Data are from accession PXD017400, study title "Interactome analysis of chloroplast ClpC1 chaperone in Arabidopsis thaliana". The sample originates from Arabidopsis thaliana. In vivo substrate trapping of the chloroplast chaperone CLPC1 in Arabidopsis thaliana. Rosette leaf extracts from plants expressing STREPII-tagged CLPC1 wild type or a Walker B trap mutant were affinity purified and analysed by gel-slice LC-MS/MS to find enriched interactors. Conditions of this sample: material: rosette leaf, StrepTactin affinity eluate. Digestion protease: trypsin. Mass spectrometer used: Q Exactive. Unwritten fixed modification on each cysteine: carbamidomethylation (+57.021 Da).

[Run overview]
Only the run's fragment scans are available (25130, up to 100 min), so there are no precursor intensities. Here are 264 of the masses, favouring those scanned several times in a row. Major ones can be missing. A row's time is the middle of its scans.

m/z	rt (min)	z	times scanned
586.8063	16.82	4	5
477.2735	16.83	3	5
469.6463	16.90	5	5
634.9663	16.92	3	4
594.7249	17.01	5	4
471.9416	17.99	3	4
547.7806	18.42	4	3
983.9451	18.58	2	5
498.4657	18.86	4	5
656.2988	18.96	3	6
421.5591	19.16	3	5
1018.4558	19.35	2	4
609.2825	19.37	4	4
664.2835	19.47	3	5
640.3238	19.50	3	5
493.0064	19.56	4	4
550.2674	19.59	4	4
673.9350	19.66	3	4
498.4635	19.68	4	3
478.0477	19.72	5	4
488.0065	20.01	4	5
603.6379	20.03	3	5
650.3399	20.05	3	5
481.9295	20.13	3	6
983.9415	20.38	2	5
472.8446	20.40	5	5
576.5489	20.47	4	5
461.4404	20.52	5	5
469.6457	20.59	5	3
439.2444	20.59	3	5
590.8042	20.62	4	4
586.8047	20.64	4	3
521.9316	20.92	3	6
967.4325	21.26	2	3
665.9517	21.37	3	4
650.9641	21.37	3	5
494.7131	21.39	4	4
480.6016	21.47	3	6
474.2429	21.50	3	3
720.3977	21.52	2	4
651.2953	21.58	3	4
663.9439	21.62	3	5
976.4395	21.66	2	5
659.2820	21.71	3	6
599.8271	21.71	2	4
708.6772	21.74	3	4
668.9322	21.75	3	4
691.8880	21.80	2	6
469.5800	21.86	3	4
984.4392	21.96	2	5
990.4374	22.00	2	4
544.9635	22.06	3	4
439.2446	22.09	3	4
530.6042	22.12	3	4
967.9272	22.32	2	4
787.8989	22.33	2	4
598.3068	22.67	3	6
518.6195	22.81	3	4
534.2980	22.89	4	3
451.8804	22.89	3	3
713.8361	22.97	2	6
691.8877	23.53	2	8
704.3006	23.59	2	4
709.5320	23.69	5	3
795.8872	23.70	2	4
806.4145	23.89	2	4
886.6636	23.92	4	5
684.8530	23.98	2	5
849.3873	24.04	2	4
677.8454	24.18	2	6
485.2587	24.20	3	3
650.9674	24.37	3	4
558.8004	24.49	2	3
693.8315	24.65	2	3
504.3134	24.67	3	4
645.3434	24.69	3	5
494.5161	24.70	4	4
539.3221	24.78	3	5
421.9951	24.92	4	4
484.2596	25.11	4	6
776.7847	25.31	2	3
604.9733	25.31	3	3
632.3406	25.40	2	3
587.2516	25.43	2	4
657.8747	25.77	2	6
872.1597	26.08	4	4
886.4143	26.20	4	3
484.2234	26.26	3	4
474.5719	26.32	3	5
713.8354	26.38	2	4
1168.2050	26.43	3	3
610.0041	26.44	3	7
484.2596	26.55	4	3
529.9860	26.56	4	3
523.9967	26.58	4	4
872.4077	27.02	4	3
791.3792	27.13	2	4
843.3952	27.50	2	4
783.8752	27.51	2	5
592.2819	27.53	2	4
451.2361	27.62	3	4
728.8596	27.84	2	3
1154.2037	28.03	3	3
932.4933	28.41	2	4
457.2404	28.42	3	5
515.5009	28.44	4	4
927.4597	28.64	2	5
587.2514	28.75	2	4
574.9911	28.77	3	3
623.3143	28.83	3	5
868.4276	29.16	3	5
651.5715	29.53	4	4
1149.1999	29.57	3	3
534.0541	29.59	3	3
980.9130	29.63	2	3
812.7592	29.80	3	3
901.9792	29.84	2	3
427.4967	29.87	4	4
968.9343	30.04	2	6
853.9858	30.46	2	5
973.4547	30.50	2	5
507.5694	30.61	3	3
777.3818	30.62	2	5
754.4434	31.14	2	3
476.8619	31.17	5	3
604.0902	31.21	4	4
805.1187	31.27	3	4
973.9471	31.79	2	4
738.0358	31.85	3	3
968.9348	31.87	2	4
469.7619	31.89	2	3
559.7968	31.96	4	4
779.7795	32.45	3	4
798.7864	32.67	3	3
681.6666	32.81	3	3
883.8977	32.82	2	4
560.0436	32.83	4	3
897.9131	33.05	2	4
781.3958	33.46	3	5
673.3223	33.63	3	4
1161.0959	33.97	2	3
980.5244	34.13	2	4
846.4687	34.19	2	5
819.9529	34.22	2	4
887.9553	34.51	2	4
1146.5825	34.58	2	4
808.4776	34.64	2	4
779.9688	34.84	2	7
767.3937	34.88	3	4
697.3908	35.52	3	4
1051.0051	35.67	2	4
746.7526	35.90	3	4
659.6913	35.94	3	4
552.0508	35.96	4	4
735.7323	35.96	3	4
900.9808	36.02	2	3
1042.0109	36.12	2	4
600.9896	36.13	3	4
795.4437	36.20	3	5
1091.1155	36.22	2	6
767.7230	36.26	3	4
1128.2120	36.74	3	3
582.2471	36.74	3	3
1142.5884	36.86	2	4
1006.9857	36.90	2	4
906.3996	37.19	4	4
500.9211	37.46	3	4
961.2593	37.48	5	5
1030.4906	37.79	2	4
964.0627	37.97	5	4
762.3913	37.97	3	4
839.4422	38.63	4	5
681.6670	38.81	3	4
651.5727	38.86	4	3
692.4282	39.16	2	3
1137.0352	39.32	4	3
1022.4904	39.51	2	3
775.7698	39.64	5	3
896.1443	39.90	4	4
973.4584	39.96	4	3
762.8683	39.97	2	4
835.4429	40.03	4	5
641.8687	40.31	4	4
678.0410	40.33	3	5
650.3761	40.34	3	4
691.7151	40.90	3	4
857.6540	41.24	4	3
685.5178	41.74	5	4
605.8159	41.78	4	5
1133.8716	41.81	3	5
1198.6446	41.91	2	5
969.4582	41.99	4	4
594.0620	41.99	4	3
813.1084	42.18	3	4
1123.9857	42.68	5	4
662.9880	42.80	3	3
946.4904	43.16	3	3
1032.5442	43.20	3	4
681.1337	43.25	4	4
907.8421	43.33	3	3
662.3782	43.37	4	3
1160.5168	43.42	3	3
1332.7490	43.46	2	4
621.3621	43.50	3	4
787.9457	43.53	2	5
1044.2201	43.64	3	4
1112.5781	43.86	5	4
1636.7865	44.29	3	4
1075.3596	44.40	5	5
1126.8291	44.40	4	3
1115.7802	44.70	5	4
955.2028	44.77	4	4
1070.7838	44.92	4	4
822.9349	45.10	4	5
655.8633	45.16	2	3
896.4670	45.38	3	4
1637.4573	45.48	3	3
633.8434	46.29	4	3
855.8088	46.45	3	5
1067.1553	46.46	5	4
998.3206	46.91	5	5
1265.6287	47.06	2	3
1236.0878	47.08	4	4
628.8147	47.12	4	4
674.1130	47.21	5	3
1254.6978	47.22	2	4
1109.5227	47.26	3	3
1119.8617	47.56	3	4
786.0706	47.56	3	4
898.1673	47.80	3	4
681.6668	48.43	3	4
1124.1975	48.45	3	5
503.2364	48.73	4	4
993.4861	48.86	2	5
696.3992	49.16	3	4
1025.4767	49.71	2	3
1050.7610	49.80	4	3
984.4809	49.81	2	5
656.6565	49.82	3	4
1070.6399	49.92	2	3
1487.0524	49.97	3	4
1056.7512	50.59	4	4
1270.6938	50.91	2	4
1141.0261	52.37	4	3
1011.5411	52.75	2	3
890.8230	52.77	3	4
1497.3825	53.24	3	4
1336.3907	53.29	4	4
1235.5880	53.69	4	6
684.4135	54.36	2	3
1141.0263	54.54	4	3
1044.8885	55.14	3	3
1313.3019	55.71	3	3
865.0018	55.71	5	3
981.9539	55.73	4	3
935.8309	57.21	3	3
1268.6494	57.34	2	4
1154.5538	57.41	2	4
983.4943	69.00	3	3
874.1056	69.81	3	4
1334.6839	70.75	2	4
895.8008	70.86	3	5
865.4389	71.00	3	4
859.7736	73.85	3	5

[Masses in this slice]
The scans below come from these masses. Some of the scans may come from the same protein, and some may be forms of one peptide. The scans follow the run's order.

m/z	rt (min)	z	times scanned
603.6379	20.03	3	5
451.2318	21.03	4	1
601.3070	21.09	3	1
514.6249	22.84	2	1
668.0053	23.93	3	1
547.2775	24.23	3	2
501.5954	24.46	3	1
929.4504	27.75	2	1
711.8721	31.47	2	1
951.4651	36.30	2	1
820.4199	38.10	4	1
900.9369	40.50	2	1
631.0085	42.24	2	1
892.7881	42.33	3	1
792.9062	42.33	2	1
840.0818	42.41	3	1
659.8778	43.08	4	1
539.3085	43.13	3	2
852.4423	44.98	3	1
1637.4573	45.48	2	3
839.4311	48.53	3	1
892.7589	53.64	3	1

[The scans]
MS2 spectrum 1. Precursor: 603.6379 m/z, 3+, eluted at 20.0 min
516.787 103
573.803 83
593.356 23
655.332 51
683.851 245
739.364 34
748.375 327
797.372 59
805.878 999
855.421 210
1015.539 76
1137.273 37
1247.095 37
ID: VVDEQHK(ac)HCSPRFK (confidence 65%); VVDEQHKHCSPRFK(ac) (confidence 25%)
The site of the modification is ambiguous.
Assignments, assuming the first: 683.851 y10++; 739.364 y11-H2O++; 748.375 y11++; 797.372 y12-NH3++; 805.878 y12++; 855.421 y13++

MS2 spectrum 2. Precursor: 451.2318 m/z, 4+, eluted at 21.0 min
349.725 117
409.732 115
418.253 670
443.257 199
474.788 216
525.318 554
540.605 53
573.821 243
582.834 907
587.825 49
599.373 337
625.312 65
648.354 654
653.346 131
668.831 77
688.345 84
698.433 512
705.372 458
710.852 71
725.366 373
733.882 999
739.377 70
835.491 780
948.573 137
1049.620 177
ID: FSTGNMDTLHVRPQAK (confidence 99%)
Assignments: 349.725 y6++; 409.732 y7-NH3++; 418.253 y7++; 443.257 y4+; 474.788 y8++; 525.318 y9++; 573.821 y10-H2O++; 582.834 y10++; 599.373 y5+; 648.354 y11++; 698.433 y6+; 705.372 y12++; 725.366 y13-NH3++; 733.882 y13++; 835.491 y7+; 948.573 y8+; 1049.620 y9+

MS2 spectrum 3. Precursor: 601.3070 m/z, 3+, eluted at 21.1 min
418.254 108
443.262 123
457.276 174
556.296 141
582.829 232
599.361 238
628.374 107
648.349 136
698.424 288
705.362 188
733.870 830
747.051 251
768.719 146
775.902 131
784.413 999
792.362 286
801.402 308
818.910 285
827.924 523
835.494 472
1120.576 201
The same neutral mass as scan 2, at another charge and at about the same time. Recurring here: scan 2's y5+, y6+, y7+, y7++, y10++, y11++, y12++ and y13++.
ID: FSTGNMDTLHVRPQAK (confidence 99%)
Assignments: 418.254 y7++; 443.262 y4+; 582.829 y10++; 599.361 y5+; 648.349 y11++; 698.424 y6+; 705.362 y12++; 733.870 y13++; 775.902 y14-NH3++; 784.413 y14++; 818.910 y15-H2O++; 827.924 y15++; 835.494 y7+

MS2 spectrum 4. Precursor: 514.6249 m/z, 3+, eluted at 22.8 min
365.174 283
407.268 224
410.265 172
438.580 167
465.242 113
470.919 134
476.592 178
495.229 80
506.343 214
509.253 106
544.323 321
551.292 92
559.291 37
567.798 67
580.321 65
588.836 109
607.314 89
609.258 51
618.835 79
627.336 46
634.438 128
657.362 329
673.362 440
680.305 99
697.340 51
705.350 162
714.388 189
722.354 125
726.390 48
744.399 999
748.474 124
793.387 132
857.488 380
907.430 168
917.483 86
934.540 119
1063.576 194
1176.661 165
ID: INHLEDANKVFLK via the M+1 peak (confidence 99%)
Assignments: 407.268 y3+; 410.265 y7++; 438.580 y11+++; 476.592 y12+++; 506.343 y4+; 509.253 b9-H2O++; 559.291 b10-NH3++; 567.798 b10++; 580.321 y10-NH3++; 588.836 y10++; 607.314 b5+; 634.438 y5+; 657.362 y11++; 714.388 y12++; 722.354 b6+; 748.474 y6+; 793.387 b7+; 907.430 b8+; 934.540 y8+; 1063.576 y9+; 1176.661 y10+

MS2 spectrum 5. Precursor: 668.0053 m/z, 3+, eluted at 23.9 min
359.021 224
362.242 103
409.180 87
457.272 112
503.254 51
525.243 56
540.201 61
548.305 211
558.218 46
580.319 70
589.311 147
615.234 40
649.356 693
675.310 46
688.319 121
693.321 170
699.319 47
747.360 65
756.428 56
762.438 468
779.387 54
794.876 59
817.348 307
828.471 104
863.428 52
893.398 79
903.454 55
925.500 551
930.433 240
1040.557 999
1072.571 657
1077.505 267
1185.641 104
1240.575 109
ID: MKEGQNEIFYITGESKK (confidence 99%)
Assignments: 362.242 y3+; 409.180 b7++; 548.305 y5+; 649.356 y6+; 688.319 b6+; 747.360 b13-H2O++; 762.438 y7+; 817.348 b7+; 863.428 y15-NH3++; 925.500 y8+; 930.433 b8+; 1072.571 y9+; 1077.505 b9+; 1185.641 y10+; 1240.575 b10+

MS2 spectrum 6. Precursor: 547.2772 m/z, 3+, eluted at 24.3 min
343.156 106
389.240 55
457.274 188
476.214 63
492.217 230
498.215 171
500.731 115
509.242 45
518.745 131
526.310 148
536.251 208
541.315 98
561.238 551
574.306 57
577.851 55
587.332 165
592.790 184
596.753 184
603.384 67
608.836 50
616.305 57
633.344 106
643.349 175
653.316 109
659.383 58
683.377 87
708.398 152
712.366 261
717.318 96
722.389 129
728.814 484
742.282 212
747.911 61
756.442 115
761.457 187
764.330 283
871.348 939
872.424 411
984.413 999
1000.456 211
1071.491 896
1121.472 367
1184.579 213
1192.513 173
ID: VQDLLAQCGEHLEK (confidence 90%)
Assignments: 389.240 y3+; 492.217 y8-NH3++; 500.731 y8++; 536.251 y9++; 592.790 y10++; 712.366 y6+; 1000.456 y8+; 1071.491 y9+; 1184.579 y10+

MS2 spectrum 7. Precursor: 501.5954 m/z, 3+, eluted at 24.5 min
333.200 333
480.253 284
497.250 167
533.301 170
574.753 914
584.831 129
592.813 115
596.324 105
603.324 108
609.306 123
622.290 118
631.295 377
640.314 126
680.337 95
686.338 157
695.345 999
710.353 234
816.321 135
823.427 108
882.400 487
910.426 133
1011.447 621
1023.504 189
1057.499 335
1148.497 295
ID: IKLHEGDTEFWK (confidence 99%)
Assignments: 480.253 y3+; 574.753 y9++; 609.306 y4+; 622.290 y10-H2O++; 631.295 y10++; 686.338 y11-H2O++; 695.345 y11++; 710.353 y5+; 882.400 y7+; 1011.447 y8+; 1023.504 b9+; 1148.497 y9+

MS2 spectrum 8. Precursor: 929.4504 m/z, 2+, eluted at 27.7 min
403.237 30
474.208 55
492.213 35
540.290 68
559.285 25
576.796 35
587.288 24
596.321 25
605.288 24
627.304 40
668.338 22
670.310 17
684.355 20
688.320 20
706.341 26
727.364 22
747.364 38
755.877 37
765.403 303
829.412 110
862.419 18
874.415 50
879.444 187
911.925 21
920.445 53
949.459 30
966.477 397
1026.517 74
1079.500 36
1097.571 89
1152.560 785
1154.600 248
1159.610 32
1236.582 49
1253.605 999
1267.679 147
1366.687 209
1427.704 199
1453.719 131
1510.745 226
ID: AEFGSITWSNPQHEVR (confidence 99%)
Assignments: 492.213 b5+; 540.290 y4+; 587.288 b6-H2O+; 605.288 b6+; 627.304 y10++; 706.341 b7+; 727.364 y12++; 747.364 y13-NH3++; 755.877 y13++; 765.403 y6+; 829.412 y14++; 862.419 y7-NH3+; 874.415 b8-H2O+; 879.444 y7+; 920.445 precursor-H2O++; 949.459 y8-NH3+; 966.477 y8+; 1152.560 y9+; 1236.582 y10-NH3+; 1253.605 y10+; 1366.687 y11+; 1453.719 y12+; 1510.745 y13+

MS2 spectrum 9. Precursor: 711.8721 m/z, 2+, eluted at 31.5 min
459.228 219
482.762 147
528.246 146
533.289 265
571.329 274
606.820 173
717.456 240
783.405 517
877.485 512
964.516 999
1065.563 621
ID: (pyro)-QVFTSCTDLLKK (confidence 90%)
Assignments: 459.228 b4+; 482.762 y8++; 528.246 b5-H2O+; 533.289 y9++; 606.820 y10++; 717.456 y6+; 877.485 y7+; 964.516 y8+; 1065.563 y9+

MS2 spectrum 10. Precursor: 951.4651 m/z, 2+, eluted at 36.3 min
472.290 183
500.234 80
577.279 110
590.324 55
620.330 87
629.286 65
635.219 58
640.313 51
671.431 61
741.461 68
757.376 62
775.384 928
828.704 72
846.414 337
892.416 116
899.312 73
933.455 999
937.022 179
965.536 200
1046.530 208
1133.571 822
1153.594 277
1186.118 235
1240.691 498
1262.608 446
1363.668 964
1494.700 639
ID: FFLMTESISAPTTEAEK (confidence 99%)
Assignments: 500.234 internal PTTEA; 577.279 y5+; 640.313 b5+; 757.376 y7-H2O+; 775.384 y7+; 846.414 y8+; 933.455 y9+; 1046.530 y10+; 1133.571 y11+; 1262.608 y12+; 1363.668 y13+; 1494.700 y14+

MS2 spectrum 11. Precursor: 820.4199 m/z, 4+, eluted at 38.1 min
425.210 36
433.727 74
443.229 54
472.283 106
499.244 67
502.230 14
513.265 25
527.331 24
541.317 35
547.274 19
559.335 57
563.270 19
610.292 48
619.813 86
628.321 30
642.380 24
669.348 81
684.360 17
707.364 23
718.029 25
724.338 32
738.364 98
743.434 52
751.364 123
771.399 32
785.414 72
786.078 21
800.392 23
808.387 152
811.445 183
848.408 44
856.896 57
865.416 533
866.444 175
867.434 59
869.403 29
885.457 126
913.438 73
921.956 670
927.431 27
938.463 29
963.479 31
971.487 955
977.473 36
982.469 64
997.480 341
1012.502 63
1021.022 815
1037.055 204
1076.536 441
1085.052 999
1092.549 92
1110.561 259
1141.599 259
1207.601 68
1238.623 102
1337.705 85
ID: KPTEGPQQMIQVVLNNATVETDNPDLRDR (confidence 99%)
Assignments: 425.210 b8-NH3++; 433.727 b8++; 443.229 y7++; 499.244 b9++; 513.265 b5+; 541.317 y4-H2O+; 547.274 b10-NH3++; 559.335 y4+; 619.813 b11++; 669.348 b12++; 738.364 b7+; 751.364 y13++; 771.399 y6+; 808.387 y14++; 856.896 y15-NH3++; 865.416 y15++; 866.444 b8+; 867.434 y7-H2O+; 885.457 y7+; 913.438 y16-NH3++; 921.956 y16++; 971.487 y17++; 982.469 y8-H2O+; 997.480 b9+; 1012.502 y18-NH3++; 1021.022 y18++; 1076.536 y19-NH3++; 1085.052 y19++; 1092.549 b10-H2O+; 1110.561 b10+; 1141.599 y20++; 1238.623 b11+; 1337.705 b12+

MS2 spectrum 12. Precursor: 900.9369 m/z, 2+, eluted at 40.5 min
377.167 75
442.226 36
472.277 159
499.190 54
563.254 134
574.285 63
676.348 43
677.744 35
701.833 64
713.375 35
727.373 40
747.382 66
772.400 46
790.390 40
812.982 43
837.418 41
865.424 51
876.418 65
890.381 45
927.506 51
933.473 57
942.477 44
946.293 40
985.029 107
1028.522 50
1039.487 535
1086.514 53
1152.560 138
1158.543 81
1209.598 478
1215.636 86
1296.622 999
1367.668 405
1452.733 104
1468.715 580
ID: GFQTASGIYEAIWSDR (confidence 99%)
Assignments: 563.254 y4+; 676.348 y5+; 747.382 y6+; 876.418 y7+; 1039.487 y8+; 1152.560 y9+; 1209.598 y10+; 1296.622 y11+; 1367.668 y12+; 1468.715 y13+

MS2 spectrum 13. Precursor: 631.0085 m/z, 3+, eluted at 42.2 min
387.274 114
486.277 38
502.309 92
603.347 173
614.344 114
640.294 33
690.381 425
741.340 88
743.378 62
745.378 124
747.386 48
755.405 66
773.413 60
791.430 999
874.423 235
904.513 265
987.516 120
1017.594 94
ID: MILQQMELITSTDVIR (confidence 99%)
Assignments: 387.274 y3+; 486.277 b4+; 502.309 y4+; 603.347 y5+; 614.344 b5+; 690.381 y6+; 745.378 b6+; 773.413 y7-H2O+; 791.430 y7+; 874.423 b7+; 904.513 y8+; 987.516 b8+; 1017.594 y9+

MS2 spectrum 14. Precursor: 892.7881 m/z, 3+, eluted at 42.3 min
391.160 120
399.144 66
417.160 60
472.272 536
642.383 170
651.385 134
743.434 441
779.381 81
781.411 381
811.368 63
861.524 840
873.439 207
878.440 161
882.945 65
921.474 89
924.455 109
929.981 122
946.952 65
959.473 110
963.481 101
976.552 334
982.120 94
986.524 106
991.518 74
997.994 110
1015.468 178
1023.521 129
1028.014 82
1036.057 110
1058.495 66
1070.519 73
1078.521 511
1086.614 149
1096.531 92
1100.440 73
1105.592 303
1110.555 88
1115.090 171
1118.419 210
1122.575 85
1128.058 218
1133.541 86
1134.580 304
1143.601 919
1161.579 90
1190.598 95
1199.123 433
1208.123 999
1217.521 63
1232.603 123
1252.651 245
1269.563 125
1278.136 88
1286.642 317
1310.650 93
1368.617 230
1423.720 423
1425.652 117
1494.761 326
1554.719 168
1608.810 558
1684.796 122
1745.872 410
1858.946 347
ID: NFEGGTVILHNAGNFEDPLSLYLR (confidence 99%)
Assignments: 391.160 b3+; 651.385 y5+; 861.524 y7+; 873.439 y15++; 921.474 y16-NH3++; 929.981 y16++; 976.552 y8+; 986.524 y17++; 1036.057 y18++; 1105.592 y9+; 1115.090 y20++; 1143.601 y21++; 1199.123 y22-H2O++; 1208.123 y22++; 1252.651 y10+; 1310.650 b13+; 1423.720 y12+; 1494.761 y13+; 1554.719 b15-NH3+; 1608.810 y14+; 1745.872 y15+; 1858.946 y16+

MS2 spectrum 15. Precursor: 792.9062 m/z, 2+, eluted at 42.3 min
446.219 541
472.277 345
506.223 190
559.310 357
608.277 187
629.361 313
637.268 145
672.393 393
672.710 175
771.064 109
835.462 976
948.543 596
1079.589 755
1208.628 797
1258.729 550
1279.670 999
ID: AAYAEMLYILDPSK (confidence 99%)
Assignments: 446.219 y4+; 506.223 b5+; 559.310 y5+; 637.268 b6+; 672.393 y6+; 835.462 y7+; 948.543 y8+; 1079.589 y9+; 1208.628 y10+; 1279.670 y11+

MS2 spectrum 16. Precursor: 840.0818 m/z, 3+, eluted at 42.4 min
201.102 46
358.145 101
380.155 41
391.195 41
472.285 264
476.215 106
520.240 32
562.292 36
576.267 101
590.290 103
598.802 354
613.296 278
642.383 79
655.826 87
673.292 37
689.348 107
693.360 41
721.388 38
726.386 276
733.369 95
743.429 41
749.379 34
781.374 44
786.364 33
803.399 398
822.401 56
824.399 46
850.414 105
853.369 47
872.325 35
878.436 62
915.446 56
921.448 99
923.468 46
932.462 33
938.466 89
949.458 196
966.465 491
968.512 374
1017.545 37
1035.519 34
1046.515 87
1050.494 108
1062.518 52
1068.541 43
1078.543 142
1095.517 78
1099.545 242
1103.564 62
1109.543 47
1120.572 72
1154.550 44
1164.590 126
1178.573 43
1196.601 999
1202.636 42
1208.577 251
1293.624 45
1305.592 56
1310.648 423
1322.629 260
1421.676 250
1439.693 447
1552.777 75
ID: LPSEYVNYLENPMEIIHEAEK (confidence 99%)
Assignments: 358.145 internal PME; 520.240 internal NYLE; 562.292 a5+; 576.267 internal PSEYV; 590.290 b5+; 598.802 y10++; 613.296 y5+; 655.826 y11++; 689.348 b6+; 726.386 y6+; 786.364 b7-NH3+; 803.399 b7+; 915.446 y15++; 938.466 a8+; 966.465 b8+; 968.512 y8+; 1046.515 y17++; 1062.518 b9-NH3+; 1099.545 y9+; 1154.550 y19++; 1196.601 y10+; 1208.577 b10+; 1293.624 y11-NH3+; 1305.592 b11-NH3+; 1310.648 y11+; 1322.629 b11+; 1421.676 y12-H2O+; 1439.693 y12+; 1552.777 y13+

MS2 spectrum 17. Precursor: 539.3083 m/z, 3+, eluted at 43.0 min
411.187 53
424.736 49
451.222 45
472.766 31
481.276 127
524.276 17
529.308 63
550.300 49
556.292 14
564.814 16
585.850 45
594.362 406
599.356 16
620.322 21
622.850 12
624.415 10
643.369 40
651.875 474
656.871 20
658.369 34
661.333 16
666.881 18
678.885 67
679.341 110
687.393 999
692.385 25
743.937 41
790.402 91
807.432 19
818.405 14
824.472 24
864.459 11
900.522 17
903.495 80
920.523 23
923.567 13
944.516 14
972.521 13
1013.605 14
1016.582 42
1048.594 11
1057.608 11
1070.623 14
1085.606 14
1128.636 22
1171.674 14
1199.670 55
ID: no peptide assigned

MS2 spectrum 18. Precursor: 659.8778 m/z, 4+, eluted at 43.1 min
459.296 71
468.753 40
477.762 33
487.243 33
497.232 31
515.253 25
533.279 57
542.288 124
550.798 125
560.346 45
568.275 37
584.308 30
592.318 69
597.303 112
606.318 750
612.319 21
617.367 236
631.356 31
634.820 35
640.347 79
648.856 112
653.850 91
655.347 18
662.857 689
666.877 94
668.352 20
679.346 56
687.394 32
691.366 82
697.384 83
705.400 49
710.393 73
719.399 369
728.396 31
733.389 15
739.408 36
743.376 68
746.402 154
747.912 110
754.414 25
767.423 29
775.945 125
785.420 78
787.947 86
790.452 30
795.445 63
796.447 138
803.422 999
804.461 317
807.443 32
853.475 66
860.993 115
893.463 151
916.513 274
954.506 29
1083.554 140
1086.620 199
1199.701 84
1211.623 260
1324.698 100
ID: no peptide assigned

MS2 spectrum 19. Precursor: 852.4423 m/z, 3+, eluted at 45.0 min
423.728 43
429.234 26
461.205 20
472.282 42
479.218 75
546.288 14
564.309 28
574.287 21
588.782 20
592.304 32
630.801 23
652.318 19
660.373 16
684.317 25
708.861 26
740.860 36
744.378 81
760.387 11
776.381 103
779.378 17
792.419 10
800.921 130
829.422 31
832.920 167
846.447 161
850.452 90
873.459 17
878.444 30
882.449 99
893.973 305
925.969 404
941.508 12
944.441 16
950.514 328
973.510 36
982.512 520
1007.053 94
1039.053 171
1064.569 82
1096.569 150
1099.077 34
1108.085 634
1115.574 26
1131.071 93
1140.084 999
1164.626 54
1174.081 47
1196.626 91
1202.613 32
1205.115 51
ID: YLSDILSVLALTM(ox)SADGERESLR (confidence 99%)
Assignments: 423.728 y7++; 429.234 internal LSDI; 461.205 b4-H2O+; 479.218 b4+; 574.287 b5-H2O+; 592.304 b5+; 652.318 y12-CH4SO++; 684.317 y12++; 708.861 y13-CH4SO++; 740.860 y13++; 744.378 y14-CH4SO++; 760.387 y21+++; 776.381 y14++; 792.419 b7+; 800.921 y15-CH4SO++; 829.422 y7-NH3+; 832.920 y15++; 846.447 y7+; 850.452 y16-CH4SO++; 882.449 y16++; 893.973 y17-CH4SO++; 925.969 y17++; 944.441 y8-NH3+; 950.514 y18-CH4SO++; 973.510 y18-H2O++; 982.512 y18++; 1007.053 y19-CH4SO++; 1039.053 y19++; 1064.569 y20-CH4SO++; 1096.569 y20++; 1108.085 y21-CH4SO++; 1131.071 y21-H2O++; 1140.084 y21++; 1164.626 y22-CH4SO++; 1196.626 y22++

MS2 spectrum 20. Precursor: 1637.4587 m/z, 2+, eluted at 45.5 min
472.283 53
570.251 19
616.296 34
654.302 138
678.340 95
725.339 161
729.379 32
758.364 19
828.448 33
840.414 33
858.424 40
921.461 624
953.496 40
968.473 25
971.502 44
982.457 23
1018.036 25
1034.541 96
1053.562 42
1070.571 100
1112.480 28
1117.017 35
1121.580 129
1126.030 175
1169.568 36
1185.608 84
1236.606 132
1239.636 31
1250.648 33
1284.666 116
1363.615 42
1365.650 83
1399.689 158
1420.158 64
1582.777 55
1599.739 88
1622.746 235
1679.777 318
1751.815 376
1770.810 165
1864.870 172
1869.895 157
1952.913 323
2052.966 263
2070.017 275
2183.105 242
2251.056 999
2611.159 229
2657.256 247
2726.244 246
ID: unknown

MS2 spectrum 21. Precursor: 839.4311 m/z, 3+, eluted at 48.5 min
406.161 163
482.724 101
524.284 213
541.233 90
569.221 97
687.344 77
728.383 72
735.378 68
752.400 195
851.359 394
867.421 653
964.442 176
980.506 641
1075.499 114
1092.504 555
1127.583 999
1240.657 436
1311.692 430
ID: FEEYPNALQIALFLDNTQYVK (confidence 99%)
Assignments: 406.161 b3+; 524.284 internal PNALQ; 541.233 a4+; 569.221 b4+; 752.400 y6+; 851.359 b7+; 867.421 y7+; 964.442 b8+; 980.506 y8+; 1092.504 b9+; 1127.583 y9+; 1240.657 y10+; 1311.692 y11+

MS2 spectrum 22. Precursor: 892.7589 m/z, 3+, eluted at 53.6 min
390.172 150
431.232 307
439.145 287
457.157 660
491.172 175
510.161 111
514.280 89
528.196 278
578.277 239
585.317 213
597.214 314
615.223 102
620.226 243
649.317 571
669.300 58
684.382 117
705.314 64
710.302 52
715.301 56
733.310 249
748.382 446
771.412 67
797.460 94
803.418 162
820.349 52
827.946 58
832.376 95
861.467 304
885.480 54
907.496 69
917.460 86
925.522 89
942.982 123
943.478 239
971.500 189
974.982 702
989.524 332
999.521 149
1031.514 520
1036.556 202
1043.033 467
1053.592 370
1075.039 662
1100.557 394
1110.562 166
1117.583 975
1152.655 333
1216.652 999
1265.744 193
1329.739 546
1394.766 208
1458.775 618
ID: (pyro)-QSEEASIDDLM(ox)ELVQQIVAFHM(ox)K (confidence 99%)
Assignments: 390.172 internal LM(ox)E; 431.232 y7++; 439.145 b4-H2O+; 457.157 b4+; 514.280 y4-CH4SO+; 528.196 b5+; 578.277 y4+; 585.317 y5-CH4SO+; 597.214 b6-H2O+; 615.223 b6+; 649.317 y5+; 684.382 y6-CH4SO+; 710.302 b7-H2O+; 748.382 y6+; 771.412 y13-CH4SO++; 803.418 y13++; 861.467 y7+; 917.460 y15++; 925.522 y8-CH4SO+; 942.982 y16-CH4SO++; 943.478 y16-CH4SO++ iso1; 974.982 y16++; 989.524 y8+; 999.521 y17-CH4SO++; 1031.514 y17++; 1043.033 y18-CH4SO++; 1053.592 y9-CH4SO+; 1075.039 y18++; 1100.557 y9-NH3+; 1110.562 y19++; 1117.583 y9+; 1152.655 y10-CH4SO+; 1216.652 y10+; 1265.744 y11-CH4SO+; 1329.739 y11+; 1458.775 y12+

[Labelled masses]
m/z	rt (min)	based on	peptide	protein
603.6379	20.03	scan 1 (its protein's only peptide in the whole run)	VVDEQHK(ac)HCSPRFK (site uncertain)	non-specific serine/threonine protein kinase (A0A654G643) (rests on one peptide)
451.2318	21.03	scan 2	FSTGNMDTLHVRPQAK	PXM16
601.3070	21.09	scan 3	FSTGNMDTLHVRPQAK	PXM16
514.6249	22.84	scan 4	INHLEDANKVFLK via the M+1 peak	T6K12.12
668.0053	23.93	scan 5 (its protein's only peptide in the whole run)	MKEGQNEIFYITGESKK	HSP90-4 (rests on one peptide)
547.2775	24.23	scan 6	VQDLLAQCGEHLEK	RPN1A
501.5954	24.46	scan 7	IKLHEGDTEFWK	T6K12.12
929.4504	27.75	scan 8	AEFGSITWSNPQHEVR	SBT1.8
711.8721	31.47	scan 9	(pyro)-QVFTSCTDLLKK	RPN1A
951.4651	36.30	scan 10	FFLMTESISAPTTEAEK	NAA15
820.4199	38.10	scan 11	KPTEGPQQMIQVVLNNATVETDNPDLRDR	BETAB-AD (or a close relative)
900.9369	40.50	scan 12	GFQTASGIYEAIWSDR	Non-lysosomal glucosylceramidase (A0A5S9XRL0)
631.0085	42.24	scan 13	MILQQMELITSTDVIR	BETAB-AD (or a close relative)
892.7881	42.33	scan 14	NFEGGTVILHNAGNFEDPLSLYLR	T6K12.12
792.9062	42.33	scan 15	AAYAEMLYILDPSK	NAA15
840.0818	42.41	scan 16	LPSEYVNYLENPMEIIHEAEK	At3g02060
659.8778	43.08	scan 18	not assigned	-
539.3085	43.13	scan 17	not assigned	-
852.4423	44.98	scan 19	YLSDILSVLALTM(ox)SADGERESLR	RPN1A
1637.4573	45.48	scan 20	not assigned	-
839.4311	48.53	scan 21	FEEYPNALQIALFLDNTQYVK	RPN1A
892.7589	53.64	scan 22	(pyro)-QSEEASIDDLM(ox)ELVQQIVAFHM(ox)K	RPN1A

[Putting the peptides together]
- Scans 4, 7 and 14: 3 peptides of T6K12.12 protein (T6K12.12, Q9M8Y2). These scans cover residues 190-202, 353-376 and 604-615 of its 913 residues.
- Scans 6, 9, 19, 21 and 22: 5 peptides of 26S proteasome non-ATPase regulatory subunit 2 homolog A (RPN1A, Q9SIV2). These scans cover residues 115-137, 170-192, 254-286 and 614-627 of its 891 residues.
- Scans 10 and 15: 2 peptides of N-terminal acetyltransferase A complex auxiliary subunit NAA15 (NAA15, Q8VZM1). These scans cover residues 711-727 and 767-780 of its 897 residues.
- Scans 11 and 13: 2 peptides of Beta-adaptin-like protein B (BETAB-AD, Q9SUS3). These scans cover residues 263-278 and 495-523 of its 894 residues. Each could also come from a close relative.